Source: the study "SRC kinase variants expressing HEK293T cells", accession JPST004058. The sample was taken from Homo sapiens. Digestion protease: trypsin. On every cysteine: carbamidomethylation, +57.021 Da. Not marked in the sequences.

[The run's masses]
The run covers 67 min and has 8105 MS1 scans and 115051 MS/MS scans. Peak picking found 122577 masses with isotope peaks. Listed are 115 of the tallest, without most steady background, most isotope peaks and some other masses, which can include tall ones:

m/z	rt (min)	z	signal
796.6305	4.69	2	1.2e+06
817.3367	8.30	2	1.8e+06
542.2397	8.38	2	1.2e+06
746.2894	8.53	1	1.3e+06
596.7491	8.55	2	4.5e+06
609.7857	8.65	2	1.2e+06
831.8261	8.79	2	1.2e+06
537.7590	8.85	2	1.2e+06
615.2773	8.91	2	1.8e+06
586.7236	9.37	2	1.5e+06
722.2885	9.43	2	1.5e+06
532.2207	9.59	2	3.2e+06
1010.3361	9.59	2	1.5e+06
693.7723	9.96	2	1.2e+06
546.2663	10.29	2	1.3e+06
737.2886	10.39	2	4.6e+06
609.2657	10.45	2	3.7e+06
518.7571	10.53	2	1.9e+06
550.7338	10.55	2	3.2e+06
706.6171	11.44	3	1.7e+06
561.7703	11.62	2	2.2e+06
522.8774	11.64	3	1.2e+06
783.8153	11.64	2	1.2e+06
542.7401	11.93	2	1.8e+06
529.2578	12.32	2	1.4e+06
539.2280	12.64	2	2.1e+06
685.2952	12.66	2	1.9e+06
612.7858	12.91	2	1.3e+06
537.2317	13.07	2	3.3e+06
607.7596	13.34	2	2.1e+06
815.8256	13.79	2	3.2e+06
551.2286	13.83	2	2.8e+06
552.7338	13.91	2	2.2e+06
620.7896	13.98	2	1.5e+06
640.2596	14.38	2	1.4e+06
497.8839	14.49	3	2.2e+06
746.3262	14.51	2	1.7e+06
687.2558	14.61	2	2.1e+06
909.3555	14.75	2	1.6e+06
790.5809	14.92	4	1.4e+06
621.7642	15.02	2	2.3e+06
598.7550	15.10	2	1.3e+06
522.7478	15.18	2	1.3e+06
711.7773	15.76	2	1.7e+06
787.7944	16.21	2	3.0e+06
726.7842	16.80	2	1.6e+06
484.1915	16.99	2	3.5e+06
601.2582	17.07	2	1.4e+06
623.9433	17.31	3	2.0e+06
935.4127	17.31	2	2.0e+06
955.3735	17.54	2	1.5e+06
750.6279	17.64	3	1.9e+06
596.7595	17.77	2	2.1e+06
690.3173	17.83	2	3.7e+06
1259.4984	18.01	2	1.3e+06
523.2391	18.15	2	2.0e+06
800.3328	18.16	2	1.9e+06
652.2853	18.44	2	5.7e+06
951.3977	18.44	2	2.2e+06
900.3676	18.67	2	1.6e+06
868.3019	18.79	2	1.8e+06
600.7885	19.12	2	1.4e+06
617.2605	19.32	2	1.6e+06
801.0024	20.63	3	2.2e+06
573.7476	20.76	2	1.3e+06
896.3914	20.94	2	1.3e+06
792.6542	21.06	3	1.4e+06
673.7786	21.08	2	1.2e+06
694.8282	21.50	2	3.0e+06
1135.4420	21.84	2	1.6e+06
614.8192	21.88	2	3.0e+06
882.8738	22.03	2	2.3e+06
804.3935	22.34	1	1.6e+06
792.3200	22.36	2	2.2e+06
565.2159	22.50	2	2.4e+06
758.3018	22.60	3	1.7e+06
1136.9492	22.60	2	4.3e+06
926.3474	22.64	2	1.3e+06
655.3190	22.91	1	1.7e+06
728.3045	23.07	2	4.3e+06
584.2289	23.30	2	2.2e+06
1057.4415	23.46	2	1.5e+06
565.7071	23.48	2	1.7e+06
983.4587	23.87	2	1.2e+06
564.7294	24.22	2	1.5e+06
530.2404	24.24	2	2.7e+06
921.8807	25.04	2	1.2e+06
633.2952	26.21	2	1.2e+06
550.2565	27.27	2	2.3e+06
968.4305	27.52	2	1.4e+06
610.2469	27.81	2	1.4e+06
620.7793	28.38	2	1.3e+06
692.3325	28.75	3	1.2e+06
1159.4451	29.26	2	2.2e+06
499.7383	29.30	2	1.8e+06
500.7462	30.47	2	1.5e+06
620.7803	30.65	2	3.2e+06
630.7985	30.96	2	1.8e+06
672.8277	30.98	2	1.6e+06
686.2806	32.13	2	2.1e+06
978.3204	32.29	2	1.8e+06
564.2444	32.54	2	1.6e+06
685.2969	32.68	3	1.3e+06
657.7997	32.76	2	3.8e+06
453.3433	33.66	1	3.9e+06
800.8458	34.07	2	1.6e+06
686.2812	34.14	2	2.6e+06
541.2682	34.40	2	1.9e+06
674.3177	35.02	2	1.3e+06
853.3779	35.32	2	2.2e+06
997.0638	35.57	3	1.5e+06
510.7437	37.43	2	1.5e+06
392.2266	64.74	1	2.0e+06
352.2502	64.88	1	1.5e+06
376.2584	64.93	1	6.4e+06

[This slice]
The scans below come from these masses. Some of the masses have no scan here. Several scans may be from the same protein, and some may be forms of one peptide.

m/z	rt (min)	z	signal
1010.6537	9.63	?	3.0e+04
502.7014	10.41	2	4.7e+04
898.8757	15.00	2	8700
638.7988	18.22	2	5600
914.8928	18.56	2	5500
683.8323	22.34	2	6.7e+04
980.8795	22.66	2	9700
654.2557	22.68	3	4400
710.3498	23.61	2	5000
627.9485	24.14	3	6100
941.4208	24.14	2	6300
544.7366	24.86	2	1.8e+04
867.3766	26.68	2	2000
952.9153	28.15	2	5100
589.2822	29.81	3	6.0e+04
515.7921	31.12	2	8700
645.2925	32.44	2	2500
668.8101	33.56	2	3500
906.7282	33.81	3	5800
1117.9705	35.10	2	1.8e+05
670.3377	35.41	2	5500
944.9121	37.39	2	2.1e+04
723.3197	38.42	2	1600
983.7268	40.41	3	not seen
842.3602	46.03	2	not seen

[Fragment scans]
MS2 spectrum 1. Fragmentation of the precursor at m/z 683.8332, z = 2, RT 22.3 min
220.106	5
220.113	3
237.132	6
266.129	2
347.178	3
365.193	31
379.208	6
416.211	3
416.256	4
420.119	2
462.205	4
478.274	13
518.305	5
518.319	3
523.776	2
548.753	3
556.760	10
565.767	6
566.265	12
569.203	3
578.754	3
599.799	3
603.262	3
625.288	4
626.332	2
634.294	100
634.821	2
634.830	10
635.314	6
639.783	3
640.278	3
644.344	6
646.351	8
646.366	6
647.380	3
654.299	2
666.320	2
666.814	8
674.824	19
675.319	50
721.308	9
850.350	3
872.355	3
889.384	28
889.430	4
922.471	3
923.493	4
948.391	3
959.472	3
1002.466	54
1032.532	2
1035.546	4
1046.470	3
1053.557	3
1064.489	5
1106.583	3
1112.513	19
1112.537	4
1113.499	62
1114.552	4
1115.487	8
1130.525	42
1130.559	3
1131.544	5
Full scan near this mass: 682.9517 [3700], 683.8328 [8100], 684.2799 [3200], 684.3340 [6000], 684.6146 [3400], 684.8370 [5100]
Interpretation: VHQLY(+79.97)ETIQR
Assignment confidence: 99%
Explained peaks: 646.351 y5, 889.384 y6, 1002.466 y7, 1130.525 y8, 565.767 y8^2+, 634.294 y9^2+, 237.132 b2, 365.193 b3, 478.274 b4, 721.308 b5, 850.350 b6, 1064.489 b8, 872.355 y6-NH3, 1112.513 y8-H2O, 1113.499 y8-NH3, 556.760 y8-H2O^2+, 625.288 y9-H2O^2+, 1046.470 b8-H2O, 674.824 p-H2O^2+, 675.319 p-NH3^2+, 379.208 internal HQL

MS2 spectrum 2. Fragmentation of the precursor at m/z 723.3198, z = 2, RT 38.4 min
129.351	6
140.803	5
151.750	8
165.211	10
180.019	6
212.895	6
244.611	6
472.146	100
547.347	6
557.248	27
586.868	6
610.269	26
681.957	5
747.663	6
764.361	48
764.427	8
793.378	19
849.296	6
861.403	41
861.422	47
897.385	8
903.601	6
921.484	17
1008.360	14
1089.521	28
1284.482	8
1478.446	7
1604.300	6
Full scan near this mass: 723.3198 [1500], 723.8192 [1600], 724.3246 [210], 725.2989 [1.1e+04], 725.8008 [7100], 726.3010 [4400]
Interpretation: LY(+79.97)DLPDEPFTR
Assignment confidence: 90%
Explained peaks: 764.361 y6, 861.403 y7, 1089.521 y9, 472.146 b3

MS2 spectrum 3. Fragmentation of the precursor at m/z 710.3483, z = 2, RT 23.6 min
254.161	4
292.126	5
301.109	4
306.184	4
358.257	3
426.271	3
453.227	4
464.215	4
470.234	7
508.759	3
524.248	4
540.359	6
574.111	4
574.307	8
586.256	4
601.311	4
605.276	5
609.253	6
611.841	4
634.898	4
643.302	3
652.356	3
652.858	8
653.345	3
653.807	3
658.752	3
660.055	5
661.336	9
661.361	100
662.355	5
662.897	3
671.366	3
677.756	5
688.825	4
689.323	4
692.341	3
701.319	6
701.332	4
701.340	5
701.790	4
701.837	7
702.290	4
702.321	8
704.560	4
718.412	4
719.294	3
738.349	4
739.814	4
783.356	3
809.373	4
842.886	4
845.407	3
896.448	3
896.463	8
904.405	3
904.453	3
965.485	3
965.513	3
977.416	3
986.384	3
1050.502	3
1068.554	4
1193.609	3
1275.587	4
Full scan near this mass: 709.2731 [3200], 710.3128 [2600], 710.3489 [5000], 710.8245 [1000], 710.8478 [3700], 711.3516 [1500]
Interpretation: RPESPSEIS(+79.97)PIK
Assignment confidence: 90%
Explained peaks: 524.248 y4, 254.161 b2, 470.234 b4, 783.356 b7, 896.448 b8, 426.271 y4-H3PO4, 1068.554 y10-H3PO4, 661.361 p-H3PO4^2+, 701.340 p-H2O^2+, 701.837 p-NH3^2+

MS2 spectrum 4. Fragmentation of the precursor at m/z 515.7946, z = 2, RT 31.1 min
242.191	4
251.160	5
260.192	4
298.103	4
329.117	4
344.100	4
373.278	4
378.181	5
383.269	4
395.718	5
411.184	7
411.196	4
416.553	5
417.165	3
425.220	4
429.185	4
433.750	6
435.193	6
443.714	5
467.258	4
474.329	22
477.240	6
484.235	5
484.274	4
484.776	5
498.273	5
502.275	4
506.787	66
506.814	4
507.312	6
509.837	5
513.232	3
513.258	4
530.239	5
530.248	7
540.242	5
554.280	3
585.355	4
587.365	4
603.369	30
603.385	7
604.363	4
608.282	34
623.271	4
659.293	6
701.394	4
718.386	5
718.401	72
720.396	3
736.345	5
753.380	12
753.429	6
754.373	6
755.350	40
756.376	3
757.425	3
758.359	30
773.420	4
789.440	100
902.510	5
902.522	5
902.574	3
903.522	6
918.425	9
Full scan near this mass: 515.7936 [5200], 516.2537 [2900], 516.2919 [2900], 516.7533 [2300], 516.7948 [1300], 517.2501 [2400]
Interpretation: QLADETLLK
Assignment confidence: 99%
Explained peaks: 260.192 y2, 373.278 y3, 474.329 y4, 603.369 y5, 718.401 y6, 789.440 y7, 902.522 y8, 585.355 y5-H2O, 411.184 b4-NH3, 753.380 b7-H2O, 754.373 b7-NH3, 506.787 p-H2O^2+, 417.165 internal ADET

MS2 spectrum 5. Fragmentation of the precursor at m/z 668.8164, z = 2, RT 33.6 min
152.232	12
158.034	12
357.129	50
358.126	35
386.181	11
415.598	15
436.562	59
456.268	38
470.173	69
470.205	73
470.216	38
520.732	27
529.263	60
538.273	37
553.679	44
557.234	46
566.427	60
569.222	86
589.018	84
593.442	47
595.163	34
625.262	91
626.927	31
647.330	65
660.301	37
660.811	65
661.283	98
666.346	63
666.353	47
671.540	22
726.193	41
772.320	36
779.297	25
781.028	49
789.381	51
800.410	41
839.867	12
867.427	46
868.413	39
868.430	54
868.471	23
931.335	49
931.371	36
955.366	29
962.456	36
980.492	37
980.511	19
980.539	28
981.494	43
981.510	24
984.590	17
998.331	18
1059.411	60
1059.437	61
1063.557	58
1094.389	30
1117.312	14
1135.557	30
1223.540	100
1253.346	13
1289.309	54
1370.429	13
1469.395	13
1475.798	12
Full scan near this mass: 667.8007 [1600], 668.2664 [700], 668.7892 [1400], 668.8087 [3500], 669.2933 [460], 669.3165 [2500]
Interpretation: IY(+79.97)ISNTFSPSK
Assignment confidence: 99%
Explained peaks: 666.346 y6, 867.427 y8, 980.511 y9, 1223.540 y10, 470.205 b3, 557.234 b4, 772.320 b6, 660.301 p-NH3^2+

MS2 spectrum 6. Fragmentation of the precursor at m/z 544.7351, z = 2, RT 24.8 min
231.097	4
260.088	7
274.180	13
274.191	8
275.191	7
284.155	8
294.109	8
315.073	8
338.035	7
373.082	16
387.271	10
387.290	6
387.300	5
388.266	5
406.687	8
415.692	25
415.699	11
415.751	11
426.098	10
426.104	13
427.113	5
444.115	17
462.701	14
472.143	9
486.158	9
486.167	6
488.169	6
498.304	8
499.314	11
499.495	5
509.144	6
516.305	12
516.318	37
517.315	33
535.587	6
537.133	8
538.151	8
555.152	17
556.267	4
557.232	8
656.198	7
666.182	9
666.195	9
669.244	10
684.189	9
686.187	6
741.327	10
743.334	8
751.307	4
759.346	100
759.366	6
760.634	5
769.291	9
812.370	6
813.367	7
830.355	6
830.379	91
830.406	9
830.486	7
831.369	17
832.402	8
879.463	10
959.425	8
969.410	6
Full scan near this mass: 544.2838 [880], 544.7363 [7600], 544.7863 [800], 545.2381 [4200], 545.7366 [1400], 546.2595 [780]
Interpretation: EEAY(+79.97)ELVR
Assignment confidence: 99%
Explained peaks: 274.191 y2, 387.271 y3, 516.318 y4, 759.346 y5, 830.379 y6, 415.692 y6^2+, 959.425 y7, 498.304 y4-H2O, 741.327 y5-H2O, 812.370 y6-H2O, 813.367 y6-NH3, 406.687 y6-H2O^2+, 555.152 b4-H2O, 684.189 b5-H2O, 231.097 a2, 315.073 internal AY(+79.97), 373.082 internal Y(+79.97)E, 426.104 internal EAY(+79.97)-H2O, 444.115 internal EAY(+79.97), 486.167 internal Y(+79.97)EL

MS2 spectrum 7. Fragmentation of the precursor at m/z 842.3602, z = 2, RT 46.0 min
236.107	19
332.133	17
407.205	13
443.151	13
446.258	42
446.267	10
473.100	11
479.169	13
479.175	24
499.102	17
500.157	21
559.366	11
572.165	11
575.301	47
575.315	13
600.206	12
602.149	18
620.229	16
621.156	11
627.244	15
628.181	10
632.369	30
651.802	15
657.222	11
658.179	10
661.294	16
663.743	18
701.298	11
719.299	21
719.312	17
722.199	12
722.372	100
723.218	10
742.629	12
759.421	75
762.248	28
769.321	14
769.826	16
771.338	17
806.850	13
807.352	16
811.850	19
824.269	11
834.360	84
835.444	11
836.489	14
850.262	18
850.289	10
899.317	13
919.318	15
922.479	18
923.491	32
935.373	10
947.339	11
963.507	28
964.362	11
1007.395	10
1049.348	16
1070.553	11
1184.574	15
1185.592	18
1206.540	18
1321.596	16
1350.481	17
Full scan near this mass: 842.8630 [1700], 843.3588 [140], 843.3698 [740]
Interpretation: AANY(+79.97)DFYQLLEEK
Assignment confidence: 90%
Explained peaks: 759.421 y6, 922.479 y7, 1184.574 y9, 771.338 y11^2+, 806.850 y12^2+, 500.157 b4, 762.248 b6, 807.352 y12^2+ isotope

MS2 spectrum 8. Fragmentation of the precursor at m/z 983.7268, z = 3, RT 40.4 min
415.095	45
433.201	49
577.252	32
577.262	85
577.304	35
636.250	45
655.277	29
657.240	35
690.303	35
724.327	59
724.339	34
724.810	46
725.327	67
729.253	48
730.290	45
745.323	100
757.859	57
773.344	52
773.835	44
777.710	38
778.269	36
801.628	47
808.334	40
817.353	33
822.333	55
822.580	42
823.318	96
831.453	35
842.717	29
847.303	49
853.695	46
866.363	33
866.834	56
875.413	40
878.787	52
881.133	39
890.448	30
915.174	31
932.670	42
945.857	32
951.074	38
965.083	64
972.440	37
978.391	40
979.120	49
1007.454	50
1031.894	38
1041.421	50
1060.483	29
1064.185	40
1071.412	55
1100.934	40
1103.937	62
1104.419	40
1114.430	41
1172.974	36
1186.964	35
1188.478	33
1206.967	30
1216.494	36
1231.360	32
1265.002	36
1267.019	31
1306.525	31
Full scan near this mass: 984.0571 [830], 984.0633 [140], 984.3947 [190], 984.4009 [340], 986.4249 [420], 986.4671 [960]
Interpretation: RPS(+79.97)PPEPWDEEDGASCSTFFGSEER
Assignment confidence: 85%
Explained peaks: 433.201 y3, 577.262 y5, 724.327 y6, 972.440 y8, 1306.525 y11, 1216.494 y21^2+, 1265.002 y22^2+, 636.250 b10^2+, 822.333 b14^2+, 945.857 b16^2+, 1186.964 b20^2+, 773.344 b14-H3PO4^2+, 1104.419 b19-H2O^2+, 1206.967 b21-NH3^2+, 951.074 p-H3PO4^3+

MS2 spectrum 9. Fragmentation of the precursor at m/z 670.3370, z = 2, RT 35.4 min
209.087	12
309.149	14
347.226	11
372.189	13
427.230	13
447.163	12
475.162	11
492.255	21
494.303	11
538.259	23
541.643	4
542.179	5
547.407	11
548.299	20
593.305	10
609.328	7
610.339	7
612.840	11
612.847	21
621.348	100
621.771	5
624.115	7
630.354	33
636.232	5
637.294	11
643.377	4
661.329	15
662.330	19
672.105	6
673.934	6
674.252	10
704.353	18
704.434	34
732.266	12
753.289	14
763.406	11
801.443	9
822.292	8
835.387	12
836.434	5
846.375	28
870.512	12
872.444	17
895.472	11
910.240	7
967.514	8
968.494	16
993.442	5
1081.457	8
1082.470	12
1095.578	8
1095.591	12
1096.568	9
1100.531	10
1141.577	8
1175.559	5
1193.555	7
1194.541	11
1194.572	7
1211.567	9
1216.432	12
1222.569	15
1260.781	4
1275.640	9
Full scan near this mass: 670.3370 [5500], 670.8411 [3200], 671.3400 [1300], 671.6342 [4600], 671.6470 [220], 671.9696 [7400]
Interpretation: KENPS(+79.97)PLFSIK
Assignment confidence: 99%
Explained peaks: 347.226 y3, 494.303 y4, 704.434 y6, 968.494 y8, 1211.567 y10, 372.189 b3, 636.232 b5, 846.375 b7, 993.442 b8, 1193.555 b10, 870.512 y8-H3PO4, 1194.541 y10-NH3, 538.259 b5-H3PO4, 895.472 b8-H3PO4, 1095.578 b10-H3PO4, 1175.559 b10-H2O, 548.299 b10-H3PO4^2+, 621.348 p-H3PO4^2+, 661.329 p-H2O^2+

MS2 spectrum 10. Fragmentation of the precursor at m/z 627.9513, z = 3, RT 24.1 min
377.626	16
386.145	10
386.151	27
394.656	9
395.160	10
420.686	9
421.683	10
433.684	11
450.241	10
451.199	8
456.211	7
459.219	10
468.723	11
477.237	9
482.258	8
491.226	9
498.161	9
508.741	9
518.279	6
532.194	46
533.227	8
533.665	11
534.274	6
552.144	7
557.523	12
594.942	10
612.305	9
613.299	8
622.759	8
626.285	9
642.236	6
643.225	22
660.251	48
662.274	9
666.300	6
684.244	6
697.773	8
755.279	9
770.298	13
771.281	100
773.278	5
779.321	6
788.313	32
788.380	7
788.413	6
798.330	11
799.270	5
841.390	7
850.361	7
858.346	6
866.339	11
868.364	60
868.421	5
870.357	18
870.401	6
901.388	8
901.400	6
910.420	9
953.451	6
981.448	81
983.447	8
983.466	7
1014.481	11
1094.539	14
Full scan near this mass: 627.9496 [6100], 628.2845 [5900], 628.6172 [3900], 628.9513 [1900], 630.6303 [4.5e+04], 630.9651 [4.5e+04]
Interpretation: ALQHCEELIQQY(+79.97)NR
Assignment confidence: 90%
Explained peaks: 532.194 y3, 660.251 y4, 788.313 y5, 394.656 y5^2+, 901.388 y6, 451.199 y6^2+, 1014.481 y7, 450.241 b4, 868.364 b7, 981.448 b8, 491.226 b8^2+, 1094.539 b9, 643.225 y4-NH3, 771.281 y5-NH3, 386.145 y5-NH3^2+, 850.361 b7-H2O, 953.451 a8

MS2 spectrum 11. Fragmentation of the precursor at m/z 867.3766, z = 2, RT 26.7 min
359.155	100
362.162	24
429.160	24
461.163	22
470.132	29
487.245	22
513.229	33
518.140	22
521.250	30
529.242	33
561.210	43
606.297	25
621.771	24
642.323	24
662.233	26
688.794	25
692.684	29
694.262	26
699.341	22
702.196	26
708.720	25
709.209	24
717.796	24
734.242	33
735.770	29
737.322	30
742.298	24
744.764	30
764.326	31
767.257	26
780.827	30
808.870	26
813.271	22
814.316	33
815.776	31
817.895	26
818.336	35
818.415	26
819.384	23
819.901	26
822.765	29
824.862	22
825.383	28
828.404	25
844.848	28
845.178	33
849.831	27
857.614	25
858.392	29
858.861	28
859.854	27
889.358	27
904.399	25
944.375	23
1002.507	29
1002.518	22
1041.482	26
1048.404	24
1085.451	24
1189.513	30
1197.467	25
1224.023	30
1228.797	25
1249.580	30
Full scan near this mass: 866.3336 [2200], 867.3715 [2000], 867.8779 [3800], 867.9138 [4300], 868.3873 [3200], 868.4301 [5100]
Interpretation: no peptide assigned

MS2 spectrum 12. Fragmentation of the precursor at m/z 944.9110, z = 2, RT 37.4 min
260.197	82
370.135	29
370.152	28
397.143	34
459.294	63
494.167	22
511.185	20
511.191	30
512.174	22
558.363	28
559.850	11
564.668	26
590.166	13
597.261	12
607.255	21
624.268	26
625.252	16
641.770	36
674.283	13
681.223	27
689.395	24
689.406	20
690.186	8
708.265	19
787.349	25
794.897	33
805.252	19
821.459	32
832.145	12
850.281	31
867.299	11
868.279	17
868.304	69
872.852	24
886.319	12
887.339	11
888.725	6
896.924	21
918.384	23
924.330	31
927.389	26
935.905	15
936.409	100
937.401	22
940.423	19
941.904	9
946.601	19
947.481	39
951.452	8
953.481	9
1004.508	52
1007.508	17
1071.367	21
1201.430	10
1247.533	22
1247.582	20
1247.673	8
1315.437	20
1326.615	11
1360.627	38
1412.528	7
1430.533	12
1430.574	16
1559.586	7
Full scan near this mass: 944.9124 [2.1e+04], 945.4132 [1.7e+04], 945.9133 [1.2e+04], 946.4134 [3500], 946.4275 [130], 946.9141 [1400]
Interpretation: EGGGNNLY(+79.97)GEEMVQALK
Assignment confidence: 99%
Explained peaks: 260.197 y2, 459.294 y4, 558.363 y5, 689.406 y6, 947.481 y8, 1004.508 y9, 1247.533 y10, 624.268 y10^2+, 1360.627 y11, 1071.367 b10, 1430.533 b13, 397.143 b5-H2O, 511.191 b6-H2O, 512.174 b6-NH3, 625.252 b7-NH3, 867.299 b8-H2O, 868.279 b8-NH3, 924.330 b9-H2O, 1412.528 b13-H2O, 935.905 p-H2O^2+, 936.409 p-NH3^2+

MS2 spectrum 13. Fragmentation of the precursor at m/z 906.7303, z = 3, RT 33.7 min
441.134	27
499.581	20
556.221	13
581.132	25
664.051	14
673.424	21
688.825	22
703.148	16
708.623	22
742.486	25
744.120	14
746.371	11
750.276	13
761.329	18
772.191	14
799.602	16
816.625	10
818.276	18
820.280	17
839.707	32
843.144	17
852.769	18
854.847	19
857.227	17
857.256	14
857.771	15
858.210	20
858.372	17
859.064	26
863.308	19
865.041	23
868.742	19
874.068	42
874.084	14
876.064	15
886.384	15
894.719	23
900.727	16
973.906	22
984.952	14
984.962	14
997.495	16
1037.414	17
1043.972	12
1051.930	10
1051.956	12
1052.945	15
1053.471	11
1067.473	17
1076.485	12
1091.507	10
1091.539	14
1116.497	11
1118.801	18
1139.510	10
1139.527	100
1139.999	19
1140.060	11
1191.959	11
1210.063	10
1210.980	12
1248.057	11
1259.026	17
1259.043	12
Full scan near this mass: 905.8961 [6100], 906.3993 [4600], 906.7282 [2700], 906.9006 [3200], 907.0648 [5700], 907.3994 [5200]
Interpretation: TTGT(+79.97)PPDSSLVTY(+79.97)ELHSRPEQDK
Assignment confidence: 25%
Close rivals: T(+79.97)TGTPPDSSLVTY(+79.97)ELHSRPEQDK (confidence 15%); TT(+79.97)GTPPDSSLVTY(+79.97)ELHSRPEQDK (confidence 10%)
Explained peaks, taking the likeliest candidate: 984.952 y16^2+, 1139.527 y19^2+, 441.134 b4, 750.276 b7, 1037.414 b10, 973.906 b17^2+, 1051.956 b18^2+, 1091.539 y9-H2O, 874.068 p-H3PO4^3+, 900.727 p-H2O^3+

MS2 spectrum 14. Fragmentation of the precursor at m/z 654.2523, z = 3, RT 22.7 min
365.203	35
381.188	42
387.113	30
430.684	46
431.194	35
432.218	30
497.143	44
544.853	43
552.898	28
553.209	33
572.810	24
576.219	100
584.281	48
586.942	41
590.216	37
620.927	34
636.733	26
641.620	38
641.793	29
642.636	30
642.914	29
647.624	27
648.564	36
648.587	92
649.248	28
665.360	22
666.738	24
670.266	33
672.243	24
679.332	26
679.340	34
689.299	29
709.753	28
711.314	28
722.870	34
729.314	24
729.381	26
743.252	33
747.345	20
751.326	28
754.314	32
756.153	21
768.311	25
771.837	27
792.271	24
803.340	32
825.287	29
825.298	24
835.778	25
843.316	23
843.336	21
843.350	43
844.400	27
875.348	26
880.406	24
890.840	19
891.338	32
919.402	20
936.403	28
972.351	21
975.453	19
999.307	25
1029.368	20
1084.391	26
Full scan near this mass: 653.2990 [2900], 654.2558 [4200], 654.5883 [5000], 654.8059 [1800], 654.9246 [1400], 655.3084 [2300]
Interpretation: YLEHGEY(+79.97)EGNLY(+79.97)GTR
Assignment confidence: 90%
Explained peaks: 576.219 y4, 689.299 y5, 803.340 y6, 430.684 y7^2+, 709.753 y11^2+, 729.314 b6, 972.351 b7, 636.733 b10^2+, 843.316 b13^2+, 843.336 y7-NH3, 672.243 y10-H2O^2+, 890.840 y14-NH3^2+, 711.314 b6-H2O, 648.587 p-NH3^3+, 891.338 y14-NH3^2+ isotope

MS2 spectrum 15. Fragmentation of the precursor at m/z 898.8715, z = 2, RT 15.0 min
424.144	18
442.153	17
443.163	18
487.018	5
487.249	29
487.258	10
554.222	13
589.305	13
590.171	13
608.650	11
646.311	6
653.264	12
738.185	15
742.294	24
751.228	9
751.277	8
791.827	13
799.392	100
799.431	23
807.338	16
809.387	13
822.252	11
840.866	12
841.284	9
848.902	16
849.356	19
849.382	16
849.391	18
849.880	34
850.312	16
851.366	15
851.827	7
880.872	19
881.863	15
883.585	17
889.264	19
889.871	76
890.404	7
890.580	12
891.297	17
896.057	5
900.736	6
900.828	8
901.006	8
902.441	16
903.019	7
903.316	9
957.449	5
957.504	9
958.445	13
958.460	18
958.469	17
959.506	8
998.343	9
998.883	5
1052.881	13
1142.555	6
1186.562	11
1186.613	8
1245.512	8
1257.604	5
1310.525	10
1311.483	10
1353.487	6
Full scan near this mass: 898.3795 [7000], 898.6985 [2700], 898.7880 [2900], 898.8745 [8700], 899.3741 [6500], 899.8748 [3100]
Interpretation: AEGDS(+79.97)AGTAGTPGGTPAGDK
Assignment confidence: 90%
Explained peaks: 487.249 y5, 799.392 y9, 1186.562 y14, 1257.604 y15, 998.343 b11, 442.153 b5-H3PO4, 751.228 b8-H2O, 742.294 b9-H3PO4, 849.880 p-H3PO4^2+

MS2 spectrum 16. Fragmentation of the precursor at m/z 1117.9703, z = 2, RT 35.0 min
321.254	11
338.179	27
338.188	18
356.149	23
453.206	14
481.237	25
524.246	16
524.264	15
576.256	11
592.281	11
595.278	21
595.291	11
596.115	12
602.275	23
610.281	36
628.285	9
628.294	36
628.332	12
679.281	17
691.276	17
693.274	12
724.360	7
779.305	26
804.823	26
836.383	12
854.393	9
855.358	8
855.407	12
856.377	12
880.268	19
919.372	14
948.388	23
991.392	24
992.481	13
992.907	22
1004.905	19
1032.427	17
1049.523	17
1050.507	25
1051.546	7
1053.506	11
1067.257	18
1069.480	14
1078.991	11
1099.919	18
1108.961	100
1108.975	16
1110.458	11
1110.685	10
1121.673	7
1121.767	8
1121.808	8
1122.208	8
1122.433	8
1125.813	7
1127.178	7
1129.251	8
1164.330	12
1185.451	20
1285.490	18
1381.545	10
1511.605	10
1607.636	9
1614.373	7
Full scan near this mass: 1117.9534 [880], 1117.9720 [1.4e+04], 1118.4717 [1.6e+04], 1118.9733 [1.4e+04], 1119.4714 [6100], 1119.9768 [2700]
Interpretation: GPVSGTEPEPVYS(+79.97)MEAADYR
Assignment confidence: 55%
Close rivals: GPVSGTEPEPVY(+79.97)SMEAADYR (confidence 45%)
Explained peaks, taking the likeliest candidate: 338.179 y2, 453.206 y3, 524.246 y4, 595.278 y5, 855.358 y7, 1381.545 y11, 691.276 y11^2+, 1607.636 y13, 919.372 y15^2+, 991.392 y17^2+, 628.294 b7, 854.393 b9, 1050.507 b11, 1511.605 b14, 1032.427 y18-NH3^2+, 481.237 b6-H2O, 610.281 b7-H2O, 836.383 b9-H2O, 1108.961 p-H2O^2+

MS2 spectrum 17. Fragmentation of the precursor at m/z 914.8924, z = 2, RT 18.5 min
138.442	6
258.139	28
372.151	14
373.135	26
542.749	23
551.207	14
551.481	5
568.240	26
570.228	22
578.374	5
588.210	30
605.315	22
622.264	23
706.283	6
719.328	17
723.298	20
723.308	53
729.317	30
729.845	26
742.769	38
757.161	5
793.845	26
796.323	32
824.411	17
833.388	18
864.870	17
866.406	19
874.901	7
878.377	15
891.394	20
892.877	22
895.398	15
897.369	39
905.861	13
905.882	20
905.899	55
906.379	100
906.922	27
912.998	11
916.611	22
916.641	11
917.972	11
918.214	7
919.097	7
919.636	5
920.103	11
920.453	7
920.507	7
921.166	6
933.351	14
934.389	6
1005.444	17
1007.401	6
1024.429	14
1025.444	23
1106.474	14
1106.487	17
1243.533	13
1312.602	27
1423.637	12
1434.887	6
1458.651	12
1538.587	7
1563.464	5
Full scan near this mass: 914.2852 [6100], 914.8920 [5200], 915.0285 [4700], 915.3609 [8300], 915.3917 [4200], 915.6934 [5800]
Interpretation: NQEDVHTAESISY(+79.97)QK
Assignment confidence: 99%
Explained peaks: 934.389 y7, 1106.474 y9, 1243.533 y10, 622.264 y10^2+, 729.317 y12^2+, 793.845 y13^2+, 372.151 b3, 723.308 b6, 895.398 b8, 1024.429 b9, 588.210 y4-NH3, 568.240 b5-H2O, 706.283 b6-NH3, 1007.401 b9-NH3, 905.882 p-H2O^2+, 906.379 p-NH3^2+, 373.135 internal QED

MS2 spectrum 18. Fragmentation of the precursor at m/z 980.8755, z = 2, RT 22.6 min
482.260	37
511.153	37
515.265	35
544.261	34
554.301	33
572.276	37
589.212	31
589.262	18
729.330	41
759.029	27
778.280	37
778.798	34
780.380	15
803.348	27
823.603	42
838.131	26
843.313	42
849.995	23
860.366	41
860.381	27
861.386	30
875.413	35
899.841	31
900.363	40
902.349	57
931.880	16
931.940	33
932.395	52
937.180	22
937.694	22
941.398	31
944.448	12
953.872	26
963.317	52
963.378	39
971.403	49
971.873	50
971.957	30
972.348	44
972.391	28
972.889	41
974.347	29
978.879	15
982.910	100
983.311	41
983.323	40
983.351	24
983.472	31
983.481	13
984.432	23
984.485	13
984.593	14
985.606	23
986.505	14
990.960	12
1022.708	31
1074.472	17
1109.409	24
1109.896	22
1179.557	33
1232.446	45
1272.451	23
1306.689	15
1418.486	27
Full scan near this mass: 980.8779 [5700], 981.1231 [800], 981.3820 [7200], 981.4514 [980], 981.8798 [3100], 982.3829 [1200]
The same neutral mass as scan 14, at another charge and at about the same time. Shared peaks include scan 14's b6, b7, b13^2+ and y6.
Interpretation: YLEHGEY(+79.97)EGNLY(+79.97)GTR
Assignment confidence: 99%
Explained peaks: 803.348 y6, 860.366 y7, 1232.446 y9, 1418.486 y11, 778.280 y12^2+, 729.330 b6, 972.348 b7, 1272.451 b10, 843.313 b13^2+, 971.403 y8-H2O, 972.391 y8-NH3, 931.880 p-H3PO4^2+, 971.873 p-H2O^2+

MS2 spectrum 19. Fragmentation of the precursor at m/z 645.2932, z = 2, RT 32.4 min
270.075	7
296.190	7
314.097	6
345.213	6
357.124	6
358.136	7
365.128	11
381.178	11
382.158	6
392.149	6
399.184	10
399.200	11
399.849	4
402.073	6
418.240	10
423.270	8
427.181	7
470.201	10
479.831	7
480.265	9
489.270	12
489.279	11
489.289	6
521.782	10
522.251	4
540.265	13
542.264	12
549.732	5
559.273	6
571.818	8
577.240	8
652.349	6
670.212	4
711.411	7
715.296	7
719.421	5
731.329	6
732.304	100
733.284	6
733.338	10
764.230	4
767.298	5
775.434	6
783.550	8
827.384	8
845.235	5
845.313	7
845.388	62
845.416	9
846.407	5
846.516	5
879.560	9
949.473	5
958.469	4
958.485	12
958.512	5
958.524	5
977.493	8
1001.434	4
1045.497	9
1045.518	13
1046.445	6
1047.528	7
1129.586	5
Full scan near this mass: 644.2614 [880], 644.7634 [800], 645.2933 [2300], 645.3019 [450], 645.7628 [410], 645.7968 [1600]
Interpretation: EDSLLY(+79.97)AGSVR
Assignment confidence: 99%
Explained peaks: 418.240 y4, 489.279 y5, 732.304 y6, 845.388 y7, 958.469 y8, 1045.518 y9, 827.384 y7-H2O, 314.097 b3-H2O, 427.181 b4-H2O, 540.265 b5-H2O, 470.201 internal LLY(+79.97)

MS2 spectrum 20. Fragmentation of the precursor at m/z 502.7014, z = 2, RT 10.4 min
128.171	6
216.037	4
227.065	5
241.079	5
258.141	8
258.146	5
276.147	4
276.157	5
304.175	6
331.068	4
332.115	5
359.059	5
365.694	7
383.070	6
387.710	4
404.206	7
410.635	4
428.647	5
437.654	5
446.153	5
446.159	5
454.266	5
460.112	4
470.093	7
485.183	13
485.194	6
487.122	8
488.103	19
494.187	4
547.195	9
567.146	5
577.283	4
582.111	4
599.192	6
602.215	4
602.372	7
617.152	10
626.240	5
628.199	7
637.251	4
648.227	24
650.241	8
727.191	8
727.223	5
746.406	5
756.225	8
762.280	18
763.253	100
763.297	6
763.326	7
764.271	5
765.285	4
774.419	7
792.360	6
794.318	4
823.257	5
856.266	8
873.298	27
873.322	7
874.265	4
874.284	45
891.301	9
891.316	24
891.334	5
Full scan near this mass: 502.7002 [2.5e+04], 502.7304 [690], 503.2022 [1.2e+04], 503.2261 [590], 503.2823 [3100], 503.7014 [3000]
Interpretation: LQDY(+79.97)EEK
Assignment confidence: 95%
Explained peaks: 276.157 y2, 648.227 y4, 763.253 y5, 891.316 y6, 446.159 y6^2+, 258.146 y2-H2O, 873.298 y6-H2O, 874.284 y6-NH3, 494.187 p-NH3^2+, 470.093 internal DY(+79.97)E-H2O, 487.122 internal QDY(+79.97), 488.103 internal DY(+79.97)E, 617.152 internal DY(+79.97)EE

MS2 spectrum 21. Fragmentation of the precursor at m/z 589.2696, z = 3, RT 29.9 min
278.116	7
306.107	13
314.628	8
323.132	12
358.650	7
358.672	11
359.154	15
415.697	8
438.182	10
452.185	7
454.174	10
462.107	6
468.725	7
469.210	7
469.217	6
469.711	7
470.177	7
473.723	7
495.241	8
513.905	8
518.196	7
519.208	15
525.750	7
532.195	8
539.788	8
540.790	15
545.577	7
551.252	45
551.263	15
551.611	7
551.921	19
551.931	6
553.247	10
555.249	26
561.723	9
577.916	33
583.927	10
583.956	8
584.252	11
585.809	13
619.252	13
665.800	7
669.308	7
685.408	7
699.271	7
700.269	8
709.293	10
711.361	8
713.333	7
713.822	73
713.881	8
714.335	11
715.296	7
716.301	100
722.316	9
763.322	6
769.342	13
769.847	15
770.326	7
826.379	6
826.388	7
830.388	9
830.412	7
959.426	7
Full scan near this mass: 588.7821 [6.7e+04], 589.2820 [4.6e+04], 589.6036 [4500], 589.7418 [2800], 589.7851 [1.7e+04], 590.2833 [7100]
Interpretation: NPQPSHFELPTY(+79.97)QK
Assignment confidence: 99%
Explained peaks: 518.196 y3, 619.252 y4, 716.301 y5, 358.650 y5^2+, 553.247 y8^2+, 713.822 y11^2+, 826.379 y13^2+, 551.252 y13^3+, 469.210 b8^2+, 525.750 b9^2+, 699.271 y5-NH3, 769.342 y12-NH3^2+, 323.132 b3-NH3, 469.217 internal PSHF, 469.711 b8^2+ isotope, 769.847 y12-NH3^2+ isotope

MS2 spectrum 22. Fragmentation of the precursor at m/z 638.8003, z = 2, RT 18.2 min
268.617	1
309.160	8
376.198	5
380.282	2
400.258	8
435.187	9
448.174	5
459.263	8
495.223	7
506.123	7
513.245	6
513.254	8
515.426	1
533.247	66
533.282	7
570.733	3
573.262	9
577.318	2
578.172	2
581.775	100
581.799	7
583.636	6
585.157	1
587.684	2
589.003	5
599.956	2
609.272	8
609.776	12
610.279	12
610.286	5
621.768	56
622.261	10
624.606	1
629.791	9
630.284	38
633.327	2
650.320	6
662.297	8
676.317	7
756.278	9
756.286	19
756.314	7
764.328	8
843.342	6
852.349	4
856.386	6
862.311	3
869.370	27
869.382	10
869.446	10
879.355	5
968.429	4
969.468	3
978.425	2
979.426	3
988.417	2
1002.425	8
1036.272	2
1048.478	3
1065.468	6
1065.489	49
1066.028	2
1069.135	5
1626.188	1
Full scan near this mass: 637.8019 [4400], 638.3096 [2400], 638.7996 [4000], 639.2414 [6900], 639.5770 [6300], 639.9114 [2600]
Interpretation: NPPVLY(+79.97)HNSR
Assignment confidence: 90%
Explained peaks: 376.198 y3, 513.254 y4, 756.286 y5, 869.370 y6, 435.187 y6^2+, 968.429 y7, 1065.489 y8, 533.247 y8^2+, 581.775 y9^2+, 309.160 b3, 764.328 b6, 852.349 y6-NH3, 1048.478 y8-NH3, 573.262 y9-NH3^2+, 629.791 p-H2O^2+, 630.284 p-NH3^2+

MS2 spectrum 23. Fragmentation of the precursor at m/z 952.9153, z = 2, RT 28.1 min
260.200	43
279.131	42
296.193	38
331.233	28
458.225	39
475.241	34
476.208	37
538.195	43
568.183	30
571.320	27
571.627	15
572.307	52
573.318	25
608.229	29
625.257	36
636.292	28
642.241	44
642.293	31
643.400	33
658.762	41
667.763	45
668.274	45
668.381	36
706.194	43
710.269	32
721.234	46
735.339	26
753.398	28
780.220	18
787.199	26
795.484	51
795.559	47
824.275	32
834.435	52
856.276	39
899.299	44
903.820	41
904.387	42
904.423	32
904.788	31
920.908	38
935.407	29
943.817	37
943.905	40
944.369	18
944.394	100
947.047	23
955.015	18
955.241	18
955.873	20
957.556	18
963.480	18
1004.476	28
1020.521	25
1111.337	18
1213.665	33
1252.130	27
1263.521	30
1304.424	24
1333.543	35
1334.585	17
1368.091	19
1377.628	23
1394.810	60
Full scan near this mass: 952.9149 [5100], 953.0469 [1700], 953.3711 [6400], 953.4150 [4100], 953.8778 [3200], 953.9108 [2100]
Compared with scan 12, this peptide measures about 16.01 Da heavier. Shared peaks include scan 12's y2. Shifted by that mass: that scan's y8 to 963.480, y9 to 1020.521, y10 to 1263.521.
Interpretation: EGGGNNLY(+79.97)GEEM(+15.99)VQALK
Assignment confidence: 90%
Explained peaks: 260.200 y2, 331.233 y3, 834.435 y7, 963.480 y8, 1020.521 y9, 1263.521 y10, 642.293 b7, 625.257 b7-NH3, 920.908 p-CH4SO^2+, 943.905 p-H2O^2+, 944.394 p-NH3^2+

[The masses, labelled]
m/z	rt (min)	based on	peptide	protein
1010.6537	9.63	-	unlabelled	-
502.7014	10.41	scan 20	LQDY(+79.97)EEK	EZR
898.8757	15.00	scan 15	AEGDS(+79.97)AGTAGTPGGTPAGDK	SMARCD2
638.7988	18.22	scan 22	NPPVLY(+79.97)HNSR	SMG8
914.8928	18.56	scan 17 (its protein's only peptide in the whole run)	NQEDVHTAESISY(+79.97)QK	CNTLN (rests on one peptide)
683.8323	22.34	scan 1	VHQLY(+79.97)ETIQR	DCTN2
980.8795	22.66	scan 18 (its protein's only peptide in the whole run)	YLEHGEY(+79.97)EGNLY(+79.97)GTR	MPP2 (rests on one peptide)
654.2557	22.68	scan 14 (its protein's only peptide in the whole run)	YLEHGEY(+79.97)EGNLY(+79.97)GTR	MPP2 (rests on one peptide)
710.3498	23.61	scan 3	RPESPSEIS(+79.97)PIK	WAPL
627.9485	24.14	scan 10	ALQHCEELIQQY(+79.97)NR	WAPL
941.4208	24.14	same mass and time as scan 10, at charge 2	ALQHCEELIQQY(+79.97)NR	WAPL
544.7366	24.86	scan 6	EEAY(+79.97)ELVR	NAA15
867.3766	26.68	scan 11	unlabelled	-
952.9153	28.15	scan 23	EGGGNNLY(+79.97)GEEM(+15.99)VQALK	GSS
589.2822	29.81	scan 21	NPQPSHFELPTY(+79.97)QK	SMG8
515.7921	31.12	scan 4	QLADETLLK	LMNB1
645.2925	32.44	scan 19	EDSLLY(+79.97)AGSVR	BAHCC1
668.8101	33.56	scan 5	IY(+79.97)ISNTFSPSK	SMARCD2
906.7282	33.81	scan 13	TTGT(+79.97)PPDSSLVTY(+79.97)ELHSRPEQDK (only a guess)	DCTN2, if the peptide is right
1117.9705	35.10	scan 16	GPVSGTEPEPVYS(+79.97)MEAADYR (site uncertain)	CTTN
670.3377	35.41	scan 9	KENPS(+79.97)PLFSIK	PHRF1
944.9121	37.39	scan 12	EGGGNNLY(+79.97)GEEMVQALK	GSS
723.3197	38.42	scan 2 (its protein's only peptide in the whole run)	LY(+79.97)DLPDEPFTR	ANKRD27 (rests on one peptide)
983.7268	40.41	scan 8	RPS(+79.97)PPEPWDEEDGASCSTFFGSEER	PHRF1
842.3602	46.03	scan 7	AANY(+79.97)DFYQLLEEK	SMG8

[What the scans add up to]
- Scans 3 and 10: 2 peptides of Wings apart-like protein homolog (WAPL, Q7Z5K2). These scans cover residues 218-229 and 887-900 of its 1190 residues.
- Scans 5 and 15: 2 peptides of SWI/SNF-related matrix-associated actin-dependent regulator of chromatin subfamily D member 2 (SMARCD2, Q92925). These scans cover residues 196-226 of its 531 residues.
- Scans 7, 21 and 22: 3 peptides of Nonsense-mediated mRNA decay factor SMG8 (SMG8, Q8ND04). These scans cover residues 434-447, 595-604 and 628-640 of its 991 residues.
- Scans 8 and 9: 2 peptides of PHD and RING finger domain-containing protein 1 (PHRF1, Q9P1Y6). These scans cover residues 810-820 and 934-958 of its 1649 residues.